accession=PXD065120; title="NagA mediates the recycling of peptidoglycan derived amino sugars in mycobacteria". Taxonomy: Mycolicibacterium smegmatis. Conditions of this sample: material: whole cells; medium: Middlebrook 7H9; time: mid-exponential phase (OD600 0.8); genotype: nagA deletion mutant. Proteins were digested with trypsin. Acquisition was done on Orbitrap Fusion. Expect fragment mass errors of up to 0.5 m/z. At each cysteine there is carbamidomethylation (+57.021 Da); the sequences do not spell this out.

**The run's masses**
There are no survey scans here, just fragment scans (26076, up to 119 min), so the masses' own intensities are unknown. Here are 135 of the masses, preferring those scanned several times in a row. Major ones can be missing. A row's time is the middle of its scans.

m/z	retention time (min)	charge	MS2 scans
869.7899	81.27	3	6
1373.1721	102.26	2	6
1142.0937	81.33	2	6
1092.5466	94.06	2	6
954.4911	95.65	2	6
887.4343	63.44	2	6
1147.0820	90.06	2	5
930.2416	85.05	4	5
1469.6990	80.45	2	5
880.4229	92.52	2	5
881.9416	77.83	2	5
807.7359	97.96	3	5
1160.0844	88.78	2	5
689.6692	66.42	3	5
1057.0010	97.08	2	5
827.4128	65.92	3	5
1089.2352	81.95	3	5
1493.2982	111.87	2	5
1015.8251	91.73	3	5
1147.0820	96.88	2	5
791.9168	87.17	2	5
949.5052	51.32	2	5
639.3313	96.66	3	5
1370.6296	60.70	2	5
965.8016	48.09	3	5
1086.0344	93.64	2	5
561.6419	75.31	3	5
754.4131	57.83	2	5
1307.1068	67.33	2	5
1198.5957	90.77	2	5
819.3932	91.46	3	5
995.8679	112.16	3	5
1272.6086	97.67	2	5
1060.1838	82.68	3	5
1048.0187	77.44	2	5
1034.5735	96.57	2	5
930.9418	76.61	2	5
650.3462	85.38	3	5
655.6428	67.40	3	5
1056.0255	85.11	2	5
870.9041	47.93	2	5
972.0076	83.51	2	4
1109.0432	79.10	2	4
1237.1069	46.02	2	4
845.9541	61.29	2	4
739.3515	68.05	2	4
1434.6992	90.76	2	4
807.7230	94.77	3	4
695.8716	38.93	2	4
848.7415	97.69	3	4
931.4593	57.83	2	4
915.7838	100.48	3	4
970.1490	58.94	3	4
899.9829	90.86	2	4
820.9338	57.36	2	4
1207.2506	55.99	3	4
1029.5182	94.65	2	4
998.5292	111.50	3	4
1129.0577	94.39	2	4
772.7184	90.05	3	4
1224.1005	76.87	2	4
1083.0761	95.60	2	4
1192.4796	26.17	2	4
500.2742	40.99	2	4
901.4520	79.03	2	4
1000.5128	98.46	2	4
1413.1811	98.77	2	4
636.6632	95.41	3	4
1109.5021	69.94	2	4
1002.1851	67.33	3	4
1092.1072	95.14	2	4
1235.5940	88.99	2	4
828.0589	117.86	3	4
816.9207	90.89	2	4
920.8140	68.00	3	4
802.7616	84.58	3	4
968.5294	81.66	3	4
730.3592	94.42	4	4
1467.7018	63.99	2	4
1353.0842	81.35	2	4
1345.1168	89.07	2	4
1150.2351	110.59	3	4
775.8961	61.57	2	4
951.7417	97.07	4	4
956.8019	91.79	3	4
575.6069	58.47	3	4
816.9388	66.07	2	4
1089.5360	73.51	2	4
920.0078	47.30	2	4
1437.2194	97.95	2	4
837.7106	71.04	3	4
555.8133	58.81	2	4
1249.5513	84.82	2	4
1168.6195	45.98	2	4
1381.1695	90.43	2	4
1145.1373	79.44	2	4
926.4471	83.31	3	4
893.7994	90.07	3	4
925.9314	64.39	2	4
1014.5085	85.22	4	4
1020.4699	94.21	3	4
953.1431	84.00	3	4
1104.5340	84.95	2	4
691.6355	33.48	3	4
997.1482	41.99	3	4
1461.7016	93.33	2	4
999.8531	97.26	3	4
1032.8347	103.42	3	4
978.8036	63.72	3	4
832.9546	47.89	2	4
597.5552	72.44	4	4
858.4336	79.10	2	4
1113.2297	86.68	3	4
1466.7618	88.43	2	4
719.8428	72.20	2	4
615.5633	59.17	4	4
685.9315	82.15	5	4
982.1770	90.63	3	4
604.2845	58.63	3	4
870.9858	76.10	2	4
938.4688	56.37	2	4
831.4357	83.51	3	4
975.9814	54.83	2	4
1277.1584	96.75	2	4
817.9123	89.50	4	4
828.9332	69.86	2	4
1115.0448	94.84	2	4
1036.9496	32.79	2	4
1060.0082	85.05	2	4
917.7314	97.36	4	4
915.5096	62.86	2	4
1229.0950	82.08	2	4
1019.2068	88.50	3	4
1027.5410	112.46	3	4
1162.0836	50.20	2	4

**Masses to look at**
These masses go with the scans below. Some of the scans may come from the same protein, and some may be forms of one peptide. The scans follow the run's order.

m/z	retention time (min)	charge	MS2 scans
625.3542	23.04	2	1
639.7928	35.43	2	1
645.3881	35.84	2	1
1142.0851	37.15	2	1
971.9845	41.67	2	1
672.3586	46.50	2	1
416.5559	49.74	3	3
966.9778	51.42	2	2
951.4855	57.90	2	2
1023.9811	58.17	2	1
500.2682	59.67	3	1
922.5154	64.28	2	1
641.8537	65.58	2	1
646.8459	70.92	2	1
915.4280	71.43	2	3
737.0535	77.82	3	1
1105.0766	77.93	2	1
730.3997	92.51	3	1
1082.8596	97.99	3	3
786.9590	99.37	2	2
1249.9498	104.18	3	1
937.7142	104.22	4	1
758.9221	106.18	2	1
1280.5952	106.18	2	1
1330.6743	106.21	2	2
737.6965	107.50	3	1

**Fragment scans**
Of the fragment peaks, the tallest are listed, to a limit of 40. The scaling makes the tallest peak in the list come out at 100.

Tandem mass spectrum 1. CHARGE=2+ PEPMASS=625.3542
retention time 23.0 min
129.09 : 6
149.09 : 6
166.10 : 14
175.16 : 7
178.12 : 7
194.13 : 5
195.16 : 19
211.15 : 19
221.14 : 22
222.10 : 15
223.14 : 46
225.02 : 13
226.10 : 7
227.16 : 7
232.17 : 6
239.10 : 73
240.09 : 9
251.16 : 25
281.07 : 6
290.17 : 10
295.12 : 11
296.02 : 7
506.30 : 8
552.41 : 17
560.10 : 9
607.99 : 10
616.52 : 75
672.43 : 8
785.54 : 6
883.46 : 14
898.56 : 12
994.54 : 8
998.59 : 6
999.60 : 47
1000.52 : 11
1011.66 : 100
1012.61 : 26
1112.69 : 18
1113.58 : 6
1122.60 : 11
Possible identities:
#1 HTPEIAQGLRK, 99%
Protein: N-acetyl-gamma-glutamyl-phosphate reductase (argC, I7GAG8)
Assignments: 129.09 y(1)-18, 211.15 a(2), 221.14 b(2)-18, 239.10 b(2), 506.30 y(9)^2+, 552.41 b(10)^2+, 616.52 prec-18^2+, 672.43 y(6), 785.54 y(7), 994.54 y(9)-17, 1011.66 y(9), 1012.61 y(9) isotope, 1112.69 y(10), 1113.58 y(10) isotope

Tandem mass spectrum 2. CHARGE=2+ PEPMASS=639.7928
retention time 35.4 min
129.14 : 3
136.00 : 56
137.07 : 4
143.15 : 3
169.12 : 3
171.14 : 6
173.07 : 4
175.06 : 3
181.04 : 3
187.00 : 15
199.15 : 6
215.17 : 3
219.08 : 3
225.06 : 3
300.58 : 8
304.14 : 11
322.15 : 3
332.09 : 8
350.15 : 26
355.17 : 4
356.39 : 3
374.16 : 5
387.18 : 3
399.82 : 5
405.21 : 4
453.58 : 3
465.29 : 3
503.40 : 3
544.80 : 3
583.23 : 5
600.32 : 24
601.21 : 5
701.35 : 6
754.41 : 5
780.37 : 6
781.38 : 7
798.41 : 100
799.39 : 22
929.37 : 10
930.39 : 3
Possible identities:
#1 EGYMPTPEQAR, 99%
Protein: Citrate lyase (Beta subunit) (MSMEI_4596, I7G5V7)
Assignments: 136.00 imm(Y), 169.12 b(2)-18, 175.06 y(1), 187.00 b(2), 300.58 y(5)^2+, 322.15 a(3), 332.09 b(3)-18, 350.15 b(3), 374.16 y(3), 399.82 y(7)^2+, 465.29 y(8)^2+, 583.23 y(5)-17, 600.32 y(5), 601.21 y(5) isotope, 701.35 y(6), 780.37 y(7)-18, 781.38 y(7)-17, 798.41 y(7), 799.39 y(7) isotope, 929.37 y(8), 930.39 y(8) isotope

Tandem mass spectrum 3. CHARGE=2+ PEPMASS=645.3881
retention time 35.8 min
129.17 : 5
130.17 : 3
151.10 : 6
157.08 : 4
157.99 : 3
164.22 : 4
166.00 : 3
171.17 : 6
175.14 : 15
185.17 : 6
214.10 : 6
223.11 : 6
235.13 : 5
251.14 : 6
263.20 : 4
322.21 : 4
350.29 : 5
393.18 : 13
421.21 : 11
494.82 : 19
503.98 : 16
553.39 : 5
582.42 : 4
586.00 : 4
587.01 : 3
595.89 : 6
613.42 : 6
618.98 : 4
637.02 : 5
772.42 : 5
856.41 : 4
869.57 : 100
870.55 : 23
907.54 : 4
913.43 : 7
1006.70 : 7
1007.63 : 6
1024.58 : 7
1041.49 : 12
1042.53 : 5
Possible identities:
#1 VAIHPSQVAVIR, 99%
Protein: Citrate lyase (Beta subunit) (MSMEI_4596, I7G5V7)
Assignments: 157.08 y(1)-18, 171.17 b(2), 175.14 y(1), 393.18 a(4), 421.21 b(4), 494.82 y(9)-18^2+, 503.98 y(9)^2+, 595.89 y(11)^2+, 772.42 y(7), 869.57 y(8), 870.55 y(8) isotope, 1006.70 y(9)

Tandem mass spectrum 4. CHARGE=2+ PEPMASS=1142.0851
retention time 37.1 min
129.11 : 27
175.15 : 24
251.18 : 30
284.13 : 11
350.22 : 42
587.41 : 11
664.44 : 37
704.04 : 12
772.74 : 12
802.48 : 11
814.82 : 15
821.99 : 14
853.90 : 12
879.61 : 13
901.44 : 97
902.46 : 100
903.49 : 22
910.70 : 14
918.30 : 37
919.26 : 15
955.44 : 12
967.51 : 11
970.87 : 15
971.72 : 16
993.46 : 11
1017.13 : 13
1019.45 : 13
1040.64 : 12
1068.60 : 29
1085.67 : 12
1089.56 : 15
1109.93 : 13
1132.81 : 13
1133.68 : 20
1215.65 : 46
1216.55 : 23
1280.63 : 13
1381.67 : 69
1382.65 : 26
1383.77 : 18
Possible identities:
#1 LHVISGGPHGIPVSHTEEFNR, 90%
Protein: Non-heme bromoperoxidase BPO-A2 (MSMEG_4707, A0R1C9)
Assignments: 175.15 y(1), 251.18 b(2), 350.22 b(3), 664.44 b(7), 955.44 b(10), 967.51 y(18)^2+, 1017.13 y(19)^2+, 1019.45 y(8), 1040.64 a(11), 1068.60 b(11), 1085.67 y(20)^2+, 1215.65 y(10), 1216.55 y(10) isotope

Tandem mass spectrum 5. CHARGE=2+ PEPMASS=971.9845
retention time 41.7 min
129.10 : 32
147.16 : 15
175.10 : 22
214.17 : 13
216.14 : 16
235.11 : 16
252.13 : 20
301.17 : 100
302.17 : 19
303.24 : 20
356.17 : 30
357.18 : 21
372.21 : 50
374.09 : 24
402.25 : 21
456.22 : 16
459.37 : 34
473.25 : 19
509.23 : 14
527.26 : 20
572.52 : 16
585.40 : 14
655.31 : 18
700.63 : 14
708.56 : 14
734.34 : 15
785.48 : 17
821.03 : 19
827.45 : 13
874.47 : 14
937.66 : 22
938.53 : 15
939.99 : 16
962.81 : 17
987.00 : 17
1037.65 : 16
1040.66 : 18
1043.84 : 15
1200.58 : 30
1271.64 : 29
Possible identities:
#1 TNSAVAQAYYNSVDGVRK, 99%
Protein: tryptophan synthase (MSMEI_3224, I7G1M3)
Assignments: 129.10 y(1)-18, 147.16 y(1), 216.14 b(2), 303.24 y(2), 356.17 b(4)-18, 374.09 b(4), 402.25 y(3), 456.22 b(5)-17, 459.37 y(4), 473.25 b(5), 527.26 b(6)-17, 655.31 b(7)-17, 700.63 y(12)^2+, 785.48 y(14)^2+, 821.03 y(15)^2+, 874.47 y(8), 962.81 prec-18^2+, 1037.65 y(9), 1200.58 y(10), 1271.64 y(11)

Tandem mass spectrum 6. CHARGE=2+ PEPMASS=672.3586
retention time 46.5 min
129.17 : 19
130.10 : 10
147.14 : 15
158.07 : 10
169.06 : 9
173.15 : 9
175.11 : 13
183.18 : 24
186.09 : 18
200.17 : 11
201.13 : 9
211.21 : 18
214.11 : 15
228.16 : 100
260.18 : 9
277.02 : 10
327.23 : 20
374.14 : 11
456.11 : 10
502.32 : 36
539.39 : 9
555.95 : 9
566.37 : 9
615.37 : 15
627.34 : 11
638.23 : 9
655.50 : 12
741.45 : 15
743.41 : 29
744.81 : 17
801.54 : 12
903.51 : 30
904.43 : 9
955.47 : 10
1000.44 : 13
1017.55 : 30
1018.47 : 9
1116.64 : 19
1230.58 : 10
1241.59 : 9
Possible identities:
#1 INVNCAGIGNAIK, 99%
Protein: Short-chain dehydrogenase/reductase SDR (MSMEI_5049, I7FRR6)
Assignments: 129.17 y(1)-18, 147.14 y(1), 200.17 a(2), 211.21 b(2)-17, 228.16 b(2), 260.18 y(2), 327.23 b(3), 502.32 y(5), 615.37 y(6), 743.41 y(8), 903.51 y(9), 904.43 y(9) isotope, 1000.44 y(10)-17, 1017.55 y(10), 1018.47 y(10) isotope, 1116.64 y(11), 1230.58 y(12)

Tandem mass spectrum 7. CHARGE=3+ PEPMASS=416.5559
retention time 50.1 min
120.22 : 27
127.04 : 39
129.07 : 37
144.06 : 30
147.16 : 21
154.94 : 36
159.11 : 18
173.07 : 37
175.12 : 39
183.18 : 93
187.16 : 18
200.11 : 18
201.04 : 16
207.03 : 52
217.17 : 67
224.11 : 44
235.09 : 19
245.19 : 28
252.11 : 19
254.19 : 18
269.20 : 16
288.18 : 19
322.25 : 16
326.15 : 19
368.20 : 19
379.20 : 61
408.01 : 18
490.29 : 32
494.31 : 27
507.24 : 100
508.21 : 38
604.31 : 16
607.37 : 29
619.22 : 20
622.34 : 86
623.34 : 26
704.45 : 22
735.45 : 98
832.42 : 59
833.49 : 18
Possible identities:
#1 NGPFPLDGFRK, 99%
Protein: Short-chain dehydrogenase/reductase SDR (MSMEI_5049, I7FRR6)
Assignments: 120.22 imm(F), 129.07 y(1)-18, 144.06 a(2), 147.16 y(1), 252.11 b(3)-17, 254.19 y(4)^2+, 269.20 b(3), 368.20 y(6)^2+, 490.29 y(8)^2+, 507.24 y(4), 508.21 y(4) isotope, 604.31 y(5)-18, 622.34 y(5), 623.34 y(5) isotope, 735.45 y(6), 832.42 y(7), 833.49 y(7) isotope

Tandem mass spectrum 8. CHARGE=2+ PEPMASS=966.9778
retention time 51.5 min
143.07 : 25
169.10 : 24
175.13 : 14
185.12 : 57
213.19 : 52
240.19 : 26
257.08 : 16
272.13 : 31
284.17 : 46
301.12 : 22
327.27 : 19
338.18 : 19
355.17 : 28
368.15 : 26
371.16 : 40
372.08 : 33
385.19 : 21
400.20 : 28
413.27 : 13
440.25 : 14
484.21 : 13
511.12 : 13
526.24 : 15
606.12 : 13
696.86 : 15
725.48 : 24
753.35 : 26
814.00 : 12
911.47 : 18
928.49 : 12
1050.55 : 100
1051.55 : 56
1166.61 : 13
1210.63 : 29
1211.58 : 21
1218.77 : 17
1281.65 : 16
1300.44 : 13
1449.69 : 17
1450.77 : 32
Possible identities:
#1 VIAAEPAACPSITQGEYR, 99%
Protein: tryptophan synthase (MSMEI_3224, I7G1M3)
Assignments: 175.13 y(1), 185.12 a(2), 213.19 b(2), 284.17 b(3), 327.27 a(4), 338.18 y(2), 355.17 b(4), 484.21 b(5), 526.24 y(9)^2+, 606.12 y(10)^2+, 725.48 y(13)^2+, 753.35 y(6), 1050.55 y(9), 1051.55 y(9) isotope, 1210.63 y(10), 1211.58 y(10) isotope, 1281.65 b(13) or y(11), 1449.69 y(13)

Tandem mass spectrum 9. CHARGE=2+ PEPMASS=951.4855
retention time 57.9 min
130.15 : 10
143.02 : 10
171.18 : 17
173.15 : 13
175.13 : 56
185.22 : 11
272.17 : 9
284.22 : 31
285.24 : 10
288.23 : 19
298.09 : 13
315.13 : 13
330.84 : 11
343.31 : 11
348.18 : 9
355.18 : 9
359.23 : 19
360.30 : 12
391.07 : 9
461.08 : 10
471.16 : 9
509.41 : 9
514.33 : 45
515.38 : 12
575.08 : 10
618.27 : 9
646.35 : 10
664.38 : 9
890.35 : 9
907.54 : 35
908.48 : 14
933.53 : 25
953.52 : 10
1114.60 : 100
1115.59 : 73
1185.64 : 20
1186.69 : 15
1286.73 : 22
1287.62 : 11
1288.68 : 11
Possible identities:
#1 GILATCTAPTTATEPEIR, 99%
Protein: N-acetyl-gamma-glutamyl-phosphate reductase (argC, I7GAG8)
Assignments: 143.02 a(2), 171.18 b(2), 175.13 y(1), 284.22 b(3), 288.23 y(2), 355.18 b(4), 509.41 y(9)^2+, 514.33 y(4), 515.38 y(4) isotope, 1114.60 y(10), 1115.59 y(10) isotope, 1185.64 y(11), 1186.69 y(11) isotope, 1286.73 y(12), 1287.62 y(12) isotope

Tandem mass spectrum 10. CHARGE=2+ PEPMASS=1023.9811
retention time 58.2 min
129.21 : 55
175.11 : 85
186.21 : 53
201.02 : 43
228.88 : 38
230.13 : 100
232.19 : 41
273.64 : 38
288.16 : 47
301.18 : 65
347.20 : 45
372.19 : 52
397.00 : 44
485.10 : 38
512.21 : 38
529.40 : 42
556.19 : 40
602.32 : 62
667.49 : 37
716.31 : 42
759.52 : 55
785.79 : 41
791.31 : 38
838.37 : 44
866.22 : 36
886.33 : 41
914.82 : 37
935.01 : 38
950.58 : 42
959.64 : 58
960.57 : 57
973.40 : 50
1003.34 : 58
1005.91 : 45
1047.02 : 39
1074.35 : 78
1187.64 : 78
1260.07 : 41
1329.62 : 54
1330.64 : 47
Possible identities:
#1 TQAAQM[Oxidation]AAALTTNSDAFYR, 99%
Protein: Non-heme bromoperoxidase BPO-A2 (MSMEG_4707, A0R1C9)
Assignments: 175.11 y(1), 230.13 b(2), 301.18 b(3), 372.19 b(4), 485.10 y(3), 556.19 y(4), 838.37 y(15)^2+, 973.40 y(8), 1074.35 y(9), 1187.64 y(10), 1329.62 y(12), 1330.64 y(12) isotope

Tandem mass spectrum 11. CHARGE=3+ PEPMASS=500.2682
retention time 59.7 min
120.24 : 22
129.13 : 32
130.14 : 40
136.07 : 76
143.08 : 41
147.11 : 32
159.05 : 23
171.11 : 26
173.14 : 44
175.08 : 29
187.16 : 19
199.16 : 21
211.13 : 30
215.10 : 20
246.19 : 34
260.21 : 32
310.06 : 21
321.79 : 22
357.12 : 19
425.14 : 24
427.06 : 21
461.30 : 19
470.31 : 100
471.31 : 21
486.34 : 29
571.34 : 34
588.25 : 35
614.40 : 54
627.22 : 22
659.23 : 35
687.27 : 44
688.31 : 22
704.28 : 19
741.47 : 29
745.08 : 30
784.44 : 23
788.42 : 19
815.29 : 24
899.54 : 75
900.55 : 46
Possible identities:
#1 YDHGDVAGLTPLLK, 99%
Protein: tryptophan synthase (MSMEI_3224, I7G1M3)
Assignments: 129.13 y(1)-18, 136.07 imm(Y), 147.11 y(1), 187.16 y(3)^2+, 260.21 y(2), 470.31 y(4), 471.31 y(4) isotope, 571.34 y(5), 588.25 b(5), 687.27 b(6), 688.31 b(6) isotope, 741.47 y(7), 815.29 b(8)

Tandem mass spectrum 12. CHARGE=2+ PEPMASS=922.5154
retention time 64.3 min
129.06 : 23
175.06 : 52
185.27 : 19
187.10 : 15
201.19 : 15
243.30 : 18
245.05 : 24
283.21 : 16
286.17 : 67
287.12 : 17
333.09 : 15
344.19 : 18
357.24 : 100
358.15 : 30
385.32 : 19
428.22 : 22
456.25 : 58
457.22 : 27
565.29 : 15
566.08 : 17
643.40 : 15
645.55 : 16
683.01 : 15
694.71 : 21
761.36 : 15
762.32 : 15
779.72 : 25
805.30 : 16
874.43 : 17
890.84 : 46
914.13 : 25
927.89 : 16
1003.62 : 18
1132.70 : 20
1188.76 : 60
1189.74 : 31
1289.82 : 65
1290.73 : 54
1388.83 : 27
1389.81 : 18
Possible identities:
#1 DAVAVVTGGASGLGLATTKR, 90%
Protein: Short-chain dehydrogenase/reductase SDR (MSMEI_5049, I7FRR6)
Assignments: 175.06 y(1), 187.10 b(2), 286.17 b(3), 357.24 b(4), 358.15 b(4) isotope, 428.22 a(5), 456.25 b(5), 645.55 y(14)^2+, 1003.62 y(10), 1188.76 y(13), 1189.74 y(13) isotope, 1289.82 y(14), 1290.73 y(14) isotope, 1388.83 y(15), 1389.81 y(15) isotope

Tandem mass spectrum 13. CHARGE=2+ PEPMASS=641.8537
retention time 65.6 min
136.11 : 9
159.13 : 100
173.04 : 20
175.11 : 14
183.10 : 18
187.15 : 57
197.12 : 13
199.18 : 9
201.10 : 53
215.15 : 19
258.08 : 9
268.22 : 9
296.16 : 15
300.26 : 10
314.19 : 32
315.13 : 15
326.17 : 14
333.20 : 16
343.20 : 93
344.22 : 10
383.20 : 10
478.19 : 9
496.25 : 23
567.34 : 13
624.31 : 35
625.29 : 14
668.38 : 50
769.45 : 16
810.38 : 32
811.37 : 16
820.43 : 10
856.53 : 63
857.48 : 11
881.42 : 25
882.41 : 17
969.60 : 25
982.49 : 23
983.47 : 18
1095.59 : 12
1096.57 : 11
Possible identities:
#1 EALLSTPLDPAR, 99%
Protein: Citrate lyase (Beta subunit) (MSMEI_4596, I7G5V7)
Assignments: 173.04 a(2), 175.11 y(1), 183.10 b(2)-18, 201.10 b(2), 296.16 b(3)-18, 314.19 b(3), 326.17 y(3)-17, 343.20 y(3), 496.25 b(5)-18, 668.38 y(6), 769.45 y(7), 856.53 y(8), 857.48 y(8) isotope, 969.60 y(9)

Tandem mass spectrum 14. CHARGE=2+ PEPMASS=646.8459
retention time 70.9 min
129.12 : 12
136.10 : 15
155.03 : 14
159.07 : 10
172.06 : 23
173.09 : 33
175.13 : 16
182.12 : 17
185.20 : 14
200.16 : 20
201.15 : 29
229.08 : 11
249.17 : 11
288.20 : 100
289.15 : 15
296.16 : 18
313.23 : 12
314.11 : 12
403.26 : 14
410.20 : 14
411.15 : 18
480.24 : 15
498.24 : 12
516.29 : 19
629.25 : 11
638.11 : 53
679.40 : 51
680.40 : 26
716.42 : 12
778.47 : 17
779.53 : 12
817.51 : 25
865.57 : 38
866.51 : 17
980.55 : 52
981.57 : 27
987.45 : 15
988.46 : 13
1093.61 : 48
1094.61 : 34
Possible identities:
#1 QALDSVYIDIR, 99%
Protein: Citrate lyase (Beta subunit) (MSMEI_4596, I7G5V7)
Assignments: 136.10 imm(Y), 172.06 a(2), 175.13 y(1), 182.12 b(2)-18, 200.16 b(2), 288.20 y(2), 296.16 b(3)-17, 313.23 b(3), 403.26 y(3), 410.20 b(4)-18, 411.15 b(4)-17, 498.24 b(5)-17, 516.29 y(4), 638.11 prec-18^2+, 679.40 y(5), 680.40 y(5) isotope, 778.47 y(6), 865.57 y(7), 866.51 y(7) isotope, 980.55 y(8), 981.57 y(8) isotope, 987.45 b(9)-18, 1093.61 y(9), 1094.61 y(9) isotope

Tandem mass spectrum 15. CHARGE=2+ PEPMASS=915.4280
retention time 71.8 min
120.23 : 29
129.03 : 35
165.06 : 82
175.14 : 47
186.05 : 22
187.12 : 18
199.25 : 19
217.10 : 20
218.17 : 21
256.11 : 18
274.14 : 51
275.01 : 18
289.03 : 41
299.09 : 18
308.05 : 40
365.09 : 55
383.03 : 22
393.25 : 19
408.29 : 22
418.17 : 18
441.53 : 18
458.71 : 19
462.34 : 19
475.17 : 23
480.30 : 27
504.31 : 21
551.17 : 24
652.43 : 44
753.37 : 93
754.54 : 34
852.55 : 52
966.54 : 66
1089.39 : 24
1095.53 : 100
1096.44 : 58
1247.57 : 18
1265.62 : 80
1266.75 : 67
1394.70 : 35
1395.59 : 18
Possible identities:
#1 FCGAEGIENVTTASAFR, 99%
Protein: Thiol peroxidase (tpx, A0QXZ5)
Assignments: 175.14 y(1), 308.05 b(2), 365.09 b(3), 393.25 y(3), 408.29 a(4), 418.17 b(4)-18, 462.34 y(4)-18, 480.30 y(4), 551.17 y(5), 652.43 y(6), 753.37 y(7), 754.54 y(7) isotope, 852.55 y(8), 966.54 y(9), 1095.53 y(10), 1096.44 y(10) isotope, 1247.57 y(12)-18, 1265.62 y(12), 1266.75 y(12) isotope, 1394.70 y(13), 1395.59 y(13) isotope

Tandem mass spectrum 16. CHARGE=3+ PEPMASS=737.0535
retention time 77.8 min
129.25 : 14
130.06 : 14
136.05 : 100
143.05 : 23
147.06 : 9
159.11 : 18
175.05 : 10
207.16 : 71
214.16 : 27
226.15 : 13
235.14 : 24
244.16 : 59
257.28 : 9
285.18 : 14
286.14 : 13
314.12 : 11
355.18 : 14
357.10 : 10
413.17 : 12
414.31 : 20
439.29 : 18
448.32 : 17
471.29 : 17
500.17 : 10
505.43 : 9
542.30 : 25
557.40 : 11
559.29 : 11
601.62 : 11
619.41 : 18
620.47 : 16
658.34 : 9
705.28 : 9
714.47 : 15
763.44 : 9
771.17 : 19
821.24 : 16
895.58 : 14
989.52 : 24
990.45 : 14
Possible identities:
#1 AAAAADVVILDLEDGAGDKPAAR, 99%
Protein: Citrate lyase (Beta subunit) (MSMEI_4596, I7G5V7)
Assignments: 143.05 b(2), 159.11 y(3)^2+, 175.05 y(1), 214.16 b(3), 285.18 b(4), 414.31 y(4), 471.29 b(6), 542.30 y(5) or a(7), 714.47 y(7), 771.17 y(15)^2+, 895.58 b(10), 989.52 y(20)-18^2+

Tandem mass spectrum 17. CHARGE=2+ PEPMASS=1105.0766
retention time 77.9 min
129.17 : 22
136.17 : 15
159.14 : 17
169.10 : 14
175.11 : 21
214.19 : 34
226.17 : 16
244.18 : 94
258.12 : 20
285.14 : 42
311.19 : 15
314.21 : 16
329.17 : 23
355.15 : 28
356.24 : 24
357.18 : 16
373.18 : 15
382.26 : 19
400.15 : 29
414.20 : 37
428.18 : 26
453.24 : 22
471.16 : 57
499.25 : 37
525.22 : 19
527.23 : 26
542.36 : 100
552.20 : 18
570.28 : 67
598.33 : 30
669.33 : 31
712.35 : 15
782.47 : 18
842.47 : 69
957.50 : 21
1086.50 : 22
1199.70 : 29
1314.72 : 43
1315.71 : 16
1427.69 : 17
Same neutral mass as scan 16, in a different charge state and at about the same time. Recurring here: that scan's b(3), b(4), b(6), y(1) and y(4).
Possible identities:
#1 AAAAADVVILDLEDGAGDKPAAR, 99%
Protein: Citrate lyase (Beta subunit) (MSMEI_4596, I7G5V7)
Assignments: 175.11 y(1), 214.19 b(3), 285.14 b(4), 356.24 b(5), 414.20 y(4), 453.24 b(6)-18, 471.16 b(6), 525.22 y(5)-17, 542.36 y(5), 552.20 b(7)-18, 570.28 b(7), 669.33 b(8), 782.47 b(9), 842.47 y(9), 957.50 y(10), 1086.50 y(11), 1199.70 y(12), 1314.72 y(13), 1315.71 y(13) isotope, 1427.69 y(14)

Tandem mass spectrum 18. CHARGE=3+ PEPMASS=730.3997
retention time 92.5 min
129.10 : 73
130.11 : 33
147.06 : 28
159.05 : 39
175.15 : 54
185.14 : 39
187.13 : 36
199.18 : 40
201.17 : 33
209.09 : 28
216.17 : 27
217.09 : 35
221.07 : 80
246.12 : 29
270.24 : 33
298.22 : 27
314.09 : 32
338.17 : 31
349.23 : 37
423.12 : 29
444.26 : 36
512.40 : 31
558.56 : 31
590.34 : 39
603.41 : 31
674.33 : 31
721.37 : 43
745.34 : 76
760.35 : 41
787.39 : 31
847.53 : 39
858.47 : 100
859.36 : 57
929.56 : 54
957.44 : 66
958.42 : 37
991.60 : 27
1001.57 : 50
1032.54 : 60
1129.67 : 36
Possible identities:
#1 MEIKDAVAVVTGGASGLGLATTK, 90%
Protein: Short-chain dehydrogenase/reductase SDR (MSMEI_5049, I7FRR6)
Assignments: 129.10 y(1)-18, 147.06 y(1), 175.15 y(3)^2+, 349.23 y(3), 590.34 y(6), 760.35 y(8), 787.39 b(7), 847.53 y(9), 858.47 b(8), 859.36 b(8) isotope, 957.44 b(9), 958.42 b(9) isotope, 1032.54 y(12)

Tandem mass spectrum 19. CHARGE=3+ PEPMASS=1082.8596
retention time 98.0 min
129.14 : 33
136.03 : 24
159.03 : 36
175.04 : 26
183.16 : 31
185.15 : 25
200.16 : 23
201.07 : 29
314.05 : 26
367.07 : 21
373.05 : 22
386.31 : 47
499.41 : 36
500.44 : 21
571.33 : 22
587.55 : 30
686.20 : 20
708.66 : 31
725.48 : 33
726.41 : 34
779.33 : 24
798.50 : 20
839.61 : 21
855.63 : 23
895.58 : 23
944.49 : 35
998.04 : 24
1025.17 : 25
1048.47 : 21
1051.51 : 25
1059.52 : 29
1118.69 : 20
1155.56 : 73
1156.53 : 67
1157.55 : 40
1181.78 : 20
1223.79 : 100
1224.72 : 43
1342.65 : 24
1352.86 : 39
Possible identities:
#1 LAEAADWEKFYGSAHAGTWPYGLPELPGGR, 90%
Protein: N-acetyl-gamma-glutamyl-phosphate reductase (argC, I7GAG8)
Assignments: 136.03 imm(Y), 159.03 imm(W), 175.04 y(1), 185.15 b(2), 314.05 b(3), 386.31 y(4), 499.41 y(5), 571.33 b(6), 725.48 y(7), 895.58 y(9), 944.49 b(18)-18^2+, 1025.17 b(29)^3+, 1155.56 y(11), 1156.53 y(11) isotope

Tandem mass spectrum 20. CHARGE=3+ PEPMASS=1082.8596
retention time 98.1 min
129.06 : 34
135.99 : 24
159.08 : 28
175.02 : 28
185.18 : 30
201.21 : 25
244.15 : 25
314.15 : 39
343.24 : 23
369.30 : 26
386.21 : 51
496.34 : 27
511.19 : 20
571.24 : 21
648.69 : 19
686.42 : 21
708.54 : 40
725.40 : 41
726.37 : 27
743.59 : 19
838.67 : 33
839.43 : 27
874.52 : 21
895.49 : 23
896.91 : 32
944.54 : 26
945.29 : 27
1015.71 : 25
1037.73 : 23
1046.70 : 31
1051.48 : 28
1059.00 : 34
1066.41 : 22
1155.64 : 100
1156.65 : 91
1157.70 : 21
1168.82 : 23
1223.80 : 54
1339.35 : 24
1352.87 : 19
The same precursor as scan 19 and at about the same time. Shared peaks include that scan's b(2), b(3), b(6), y(1), y(4), y(7), y(9) and y(11).
Possible identities:
#1 LAEAADWEKFYGSAHAGTWPYGLPELPGGR, 90%
Protein: N-acetyl-gamma-glutamyl-phosphate reductase (argC, I7GAG8)
Assignments: 135.99 imm(Y), 159.08 imm(W), 175.02 y(1), 185.18 b(2), 314.15 b(3), 369.30 y(4)-17, 386.21 y(4), 571.24 b(6), 725.40 y(7), 838.67 y(8) or b(15)^2+, 874.52 b(16)^2+, 895.49 y(9), 944.54 b(18)-18^2+, 1037.73 b(19)-18^2+, 1046.70 b(19)^2+, 1155.64 y(11), 1156.65 y(11) isotope

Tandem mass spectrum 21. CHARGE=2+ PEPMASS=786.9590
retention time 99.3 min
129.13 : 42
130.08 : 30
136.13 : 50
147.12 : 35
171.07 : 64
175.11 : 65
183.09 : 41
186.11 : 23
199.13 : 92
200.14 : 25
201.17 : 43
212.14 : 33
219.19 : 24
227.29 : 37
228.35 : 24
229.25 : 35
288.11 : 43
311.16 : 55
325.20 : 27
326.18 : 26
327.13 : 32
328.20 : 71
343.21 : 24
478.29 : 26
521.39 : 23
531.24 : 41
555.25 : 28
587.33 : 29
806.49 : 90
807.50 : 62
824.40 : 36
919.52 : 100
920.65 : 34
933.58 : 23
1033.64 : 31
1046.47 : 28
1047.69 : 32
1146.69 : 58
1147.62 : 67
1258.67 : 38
Possible identities:
#1 VVEVNLIGTFNVIR, 99%
Protein: Short-chain dehydrogenase/reductase SDR (MSMEI_5049, I7FRR6)
Assignments: 171.07 a(2), 175.11 y(1), 199.13 b(2), 288.11 y(2), 328.20 b(3), 806.49 y(7), 824.40 b(8), 919.52 y(8), 920.65 y(8) isotope, 1146.69 y(10)

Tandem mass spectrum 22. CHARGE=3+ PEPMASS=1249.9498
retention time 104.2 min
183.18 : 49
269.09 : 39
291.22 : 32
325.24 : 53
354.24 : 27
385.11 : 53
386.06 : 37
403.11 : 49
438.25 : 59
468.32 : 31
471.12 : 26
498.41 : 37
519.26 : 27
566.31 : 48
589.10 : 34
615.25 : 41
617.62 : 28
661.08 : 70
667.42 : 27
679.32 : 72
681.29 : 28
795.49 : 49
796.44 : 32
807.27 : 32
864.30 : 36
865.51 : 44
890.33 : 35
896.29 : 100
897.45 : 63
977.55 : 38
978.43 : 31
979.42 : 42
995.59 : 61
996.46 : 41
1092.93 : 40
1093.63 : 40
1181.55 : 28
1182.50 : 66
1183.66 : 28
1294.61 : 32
Possible identities:
#1 GNPINTVGELPAVGSSAPGFTLTGTDLGEVTNDQFSGK, 90%
Protein: Thiol peroxidase (tpx, A0QXZ5)
Assignments: 269.09 b(3), 291.22 y(3), 354.24 a(4), 438.25 y(4), 498.41 y(9)^2+ or b(10)^2+, 566.31 y(5), 681.29 y(6), 795.49 y(7), 796.44 y(7) isotope, 896.29 y(8), 897.45 y(8) isotope, 977.55 b(10)-18 or y(9)-18, 995.59 y(9) or b(10), 1092.93 y(21)^2+, 1181.55 y(11), 1294.61 y(12)

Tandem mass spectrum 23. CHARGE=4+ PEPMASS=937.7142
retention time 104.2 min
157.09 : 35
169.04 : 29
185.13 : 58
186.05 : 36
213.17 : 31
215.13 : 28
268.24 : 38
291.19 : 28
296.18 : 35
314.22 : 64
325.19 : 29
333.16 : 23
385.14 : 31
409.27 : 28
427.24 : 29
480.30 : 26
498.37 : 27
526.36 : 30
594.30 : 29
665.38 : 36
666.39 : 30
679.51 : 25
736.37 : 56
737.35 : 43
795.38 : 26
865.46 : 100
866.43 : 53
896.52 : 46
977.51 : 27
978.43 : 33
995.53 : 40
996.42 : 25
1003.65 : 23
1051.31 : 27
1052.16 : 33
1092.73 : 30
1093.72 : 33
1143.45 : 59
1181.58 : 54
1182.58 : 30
The same neutral mass as scan 22, at another charge and at about the same time. The peaks in common include that scan's y(3), y(7), y(8), y(11) and y(21)^2+.
Possible identities:
#1 GNPINTVGELPAVGSSAPGFTLTGTDLGEVTNDQFSGK, 60%
#2 something unlisted, 40%
Protein: Thiol peroxidase (tpx, A0QXZ5), if the peptide is right
Assignments: 291.19 y(3), 498.37 y(9)^2+ or b(10)^2+, 736.37 b(8)-17, 795.38 y(7), 865.46 b(9)-17, 866.43 b(9)-17 isotope, 896.52 y(8), 977.51 b(10)-18 or y(9)-18, 995.53 y(9) or b(10), 1092.73 y(21)^2+, 1181.58 y(11), 1182.58 y(11) isotope

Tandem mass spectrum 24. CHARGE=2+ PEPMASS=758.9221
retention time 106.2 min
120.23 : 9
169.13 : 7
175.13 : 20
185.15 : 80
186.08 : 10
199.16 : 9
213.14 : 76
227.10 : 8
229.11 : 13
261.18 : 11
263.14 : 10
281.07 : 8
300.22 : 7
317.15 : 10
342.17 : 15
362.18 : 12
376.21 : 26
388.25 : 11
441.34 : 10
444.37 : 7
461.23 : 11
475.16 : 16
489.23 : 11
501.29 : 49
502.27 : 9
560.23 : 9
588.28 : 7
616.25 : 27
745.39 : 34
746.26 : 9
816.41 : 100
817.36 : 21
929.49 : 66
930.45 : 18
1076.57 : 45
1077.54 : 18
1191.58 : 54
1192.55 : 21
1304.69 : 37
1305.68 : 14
Possible identities:
#1 VLLDFLAEDLAAAR, 99%
Protein: Non-heme bromoperoxidase BPO-A2 (MSMEG_4707, A0R1C9)
Assignments: 120.23 imm(F), 175.13 y(1), 185.15 a(2), 213.14 b(2), 229.11 y(2)-17, 300.22 y(3)-17, 317.15 y(3), 388.25 y(4), 441.34 b(4), 501.29 y(5), 502.27 y(5) isotope, 588.28 b(5), 616.25 y(6), 745.39 y(7), 746.26 y(7) isotope, 816.41 y(8), 817.36 y(8) isotope, 929.49 y(9), 930.45 y(9) isotope, 1076.57 y(10), 1077.54 y(10) isotope, 1191.58 y(11), 1192.55 y(11) isotope, 1304.69 y(12), 1305.68 y(12) isotope

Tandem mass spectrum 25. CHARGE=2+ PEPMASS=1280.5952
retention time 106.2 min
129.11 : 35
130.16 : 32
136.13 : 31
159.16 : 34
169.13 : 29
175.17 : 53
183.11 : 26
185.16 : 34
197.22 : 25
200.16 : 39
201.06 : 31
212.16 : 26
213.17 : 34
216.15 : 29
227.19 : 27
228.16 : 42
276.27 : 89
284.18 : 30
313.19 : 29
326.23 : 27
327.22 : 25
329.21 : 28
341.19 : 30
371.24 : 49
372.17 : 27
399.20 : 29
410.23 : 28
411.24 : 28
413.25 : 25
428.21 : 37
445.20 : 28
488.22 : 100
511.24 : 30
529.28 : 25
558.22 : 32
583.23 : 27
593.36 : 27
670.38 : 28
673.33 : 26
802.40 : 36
Possible identities:
#1 DPNTTGSLGMAVSEAVEVAAGDPDTR, 90%
Protein: tryptophan synthase (MSMEI_3224, I7G1M3)
Assignments: 175.17 y(1), 185.16 a(2), 213.17 b(2), 276.27 y(2), 410.23 b(4)-18, 428.21 b(4), 488.22 y(4), 511.24 b(5)-18, 529.28 b(5), 673.33 b(7), 802.40 y(8)

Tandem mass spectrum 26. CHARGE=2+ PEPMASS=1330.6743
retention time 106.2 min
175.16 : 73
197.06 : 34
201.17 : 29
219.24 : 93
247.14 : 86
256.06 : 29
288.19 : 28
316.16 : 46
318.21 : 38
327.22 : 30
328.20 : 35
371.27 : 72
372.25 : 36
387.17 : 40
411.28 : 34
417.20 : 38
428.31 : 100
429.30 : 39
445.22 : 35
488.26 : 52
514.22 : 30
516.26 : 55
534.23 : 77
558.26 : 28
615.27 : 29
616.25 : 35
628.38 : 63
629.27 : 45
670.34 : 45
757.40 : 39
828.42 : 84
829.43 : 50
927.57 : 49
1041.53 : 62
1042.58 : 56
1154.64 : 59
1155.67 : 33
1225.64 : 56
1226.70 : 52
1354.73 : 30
Possible identities:
#1 FVATDVTDEAGVTEALNVAESLGPVR, 99%
Protein: Short-chain dehydrogenase/reductase SDR (MSMEI_5049, I7FRR6)
Assignments: 175.16 y(1), 219.24 a(2), 247.14 b(2), 256.06 y(2)-18, 318.21 b(3), 371.27 y(3), 428.31 y(4), 429.30 y(4) isotope, 516.26 b(5)-18, 534.23 b(5), 615.27 b(6)-18, 628.38 y(6), 757.40 y(7), 828.42 y(8), 829.43 y(8) isotope, 927.57 y(9), 1041.53 y(10), 1154.64 y(11), 1155.67 y(11) isotope, 1225.64 y(12), 1226.70 y(12) isotope, 1354.73 y(13)

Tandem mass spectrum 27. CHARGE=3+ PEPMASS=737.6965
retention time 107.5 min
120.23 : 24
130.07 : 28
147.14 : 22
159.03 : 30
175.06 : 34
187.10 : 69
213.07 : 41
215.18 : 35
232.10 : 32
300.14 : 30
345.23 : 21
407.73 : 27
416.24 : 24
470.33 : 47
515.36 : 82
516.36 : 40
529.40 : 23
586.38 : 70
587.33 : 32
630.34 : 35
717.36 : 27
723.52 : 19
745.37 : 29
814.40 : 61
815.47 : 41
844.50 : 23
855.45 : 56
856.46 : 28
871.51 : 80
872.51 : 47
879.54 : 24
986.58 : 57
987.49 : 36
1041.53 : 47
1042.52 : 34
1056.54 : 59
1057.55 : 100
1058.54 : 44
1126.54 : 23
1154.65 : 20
Possible identities:
#1 SSFGEDFGITIADGPMAGLLGR, 99%
Protein: Thiol peroxidase (tpx, A0QXZ5)
Assignments: 120.23 imm(F), 147.14 a(2), 175.06 b(2) or y(1), 232.10 y(2), 345.23 y(3), 407.73 y(8)^2+, 515.36 y(5), 529.40 y(11)^2+, 586.38 y(6), 587.33 y(6) isotope, 717.36 y(7), 814.40 y(8), 815.47 y(8) isotope, 871.51 y(9), 872.51 y(9) isotope, 986.58 y(10), 987.49 y(10) isotope, 1041.53 b(10), 1042.52 b(10) isotope, 1057.55 y(11), 1058.54 y(11) isotope, 1126.54 a(11), 1154.65 b(11)

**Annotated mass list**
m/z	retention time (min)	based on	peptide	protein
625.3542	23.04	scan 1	HTPEIAQGLRK	argC
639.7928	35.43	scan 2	EGYMPTPEQAR	Citrate lyase (Beta subunit) (I7G5V7)
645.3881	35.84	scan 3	VAIHPSQVAVIR	Citrate lyase (Beta subunit) (I7G5V7)
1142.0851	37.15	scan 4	LHVISGGPHGIPVSHTEEFNR	Non-heme bromoperoxidase BPO-A2 (A0R1C9)
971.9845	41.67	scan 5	TNSAVAQAYYNSVDGVRK	tryptophan synthase (I7G1M3)
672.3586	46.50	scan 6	INVNCAGIGNAIK	Short-chain dehydrogenase/reductase SDR (I7FRR6)
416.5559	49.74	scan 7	NGPFPLDGFRK	Short-chain dehydrogenase/reductase SDR (I7FRR6)
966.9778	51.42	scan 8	VIAAEPAACPSITQGEYR	tryptophan synthase (I7G1M3)
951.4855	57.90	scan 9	GILATCTAPTTATEPEIR	argC
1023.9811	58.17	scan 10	TQAAQM[Oxidation]AAALTTNSDAFYR	Non-heme bromoperoxidase BPO-A2 (A0R1C9)
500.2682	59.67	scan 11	YDHGDVAGLTPLLK	tryptophan synthase (I7G1M3)
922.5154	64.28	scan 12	DAVAVVTGGASGLGLATTKR	Short-chain dehydrogenase/reductase SDR (I7FRR6)
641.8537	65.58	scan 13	EALLSTPLDPAR	Citrate lyase (Beta subunit) (I7G5V7)
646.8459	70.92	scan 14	QALDSVYIDIR	Citrate lyase (Beta subunit) (I7G5V7)
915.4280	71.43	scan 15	FCGAEGIENVTTASAFR	tpx
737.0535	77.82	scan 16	AAAAADVVILDLEDGAGDKPAAR	Citrate lyase (Beta subunit) (I7G5V7)
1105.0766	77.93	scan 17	AAAAADVVILDLEDGAGDKPAAR	Citrate lyase (Beta subunit) (I7G5V7)
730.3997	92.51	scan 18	MEIKDAVAVVTGGASGLGLATTK	Short-chain dehydrogenase/reductase SDR (I7FRR6)
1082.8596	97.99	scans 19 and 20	LAEAADWEKFYGSAHAGTWPYGLPELPGGR	argC
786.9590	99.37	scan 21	VVEVNLIGTFNVIR	Short-chain dehydrogenase/reductase SDR (I7FRR6)
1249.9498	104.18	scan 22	GNPINTVGELPAVGSSAPGFTLTGTDLGEVTNDQFSGK	tpx
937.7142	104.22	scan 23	GNPINTVGELPAVGSSAPGFTLTGTDLGEVTNDQFSGK (uncertain)	tpx, if the peptide is right
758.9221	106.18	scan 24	VLLDFLAEDLAAAR	Non-heme bromoperoxidase BPO-A2 (A0R1C9)
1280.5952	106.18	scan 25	DPNTTGSLGMAVSEAVEVAAGDPDTR	tryptophan synthase (I7G1M3)
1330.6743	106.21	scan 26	FVATDVTDEAGVTEALNVAESLGPVR	Short-chain dehydrogenase/reductase SDR (I7FRR6)
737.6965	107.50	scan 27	SSFGEDFGITIADGPMAGLLGR	tpx

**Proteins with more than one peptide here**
- Scans 1, 9, 19 and 20: 3 peptides of N-acetyl-gamma-glutamyl-phosphate reductase (argC, I7GAG8). These scans cover residues 106-135, 210-220 and 240-257 of its 343 residues.
- Scans 2, 3, 13, 14, 16 and 17: 5 peptides of Citrate lyase (Beta subunit) (MSMEI_4596, I7G5V7). These scans cover residues 24-58, 174-184 and 205-227 of its 269 residues.
- Scans 4, 10 and 24: 3 peptides of Non-heme bromoperoxidase BPO-A2 (MSMEG_4707, A0R1C9). These scans cover residues 145-163 and 250-284 of its 284 residues.
- Scans 5, 8, 11 and 25: 4 peptides of tryptophan synthase (MSMEI_3224, I7G1M3). These scans cover residues 117-134, 203-228 and 294-325 of its 433 residues.
- Scans 6, 7, 12, 18, 21 and 26: 6 peptides of Short-chain dehydrogenase/reductase SDR (MSMEI_5049, I7FRR6). These scans cover residues 1-24, 52-90 and 95-119 of its 253 residues.
- Scans 15, 22 and 27: 3 peptides of Thiol peroxidase (tpx, A0QXZ5). These scans cover residues 8-45 and 92-130 of its 164 residues. Scan 23 may belong here too.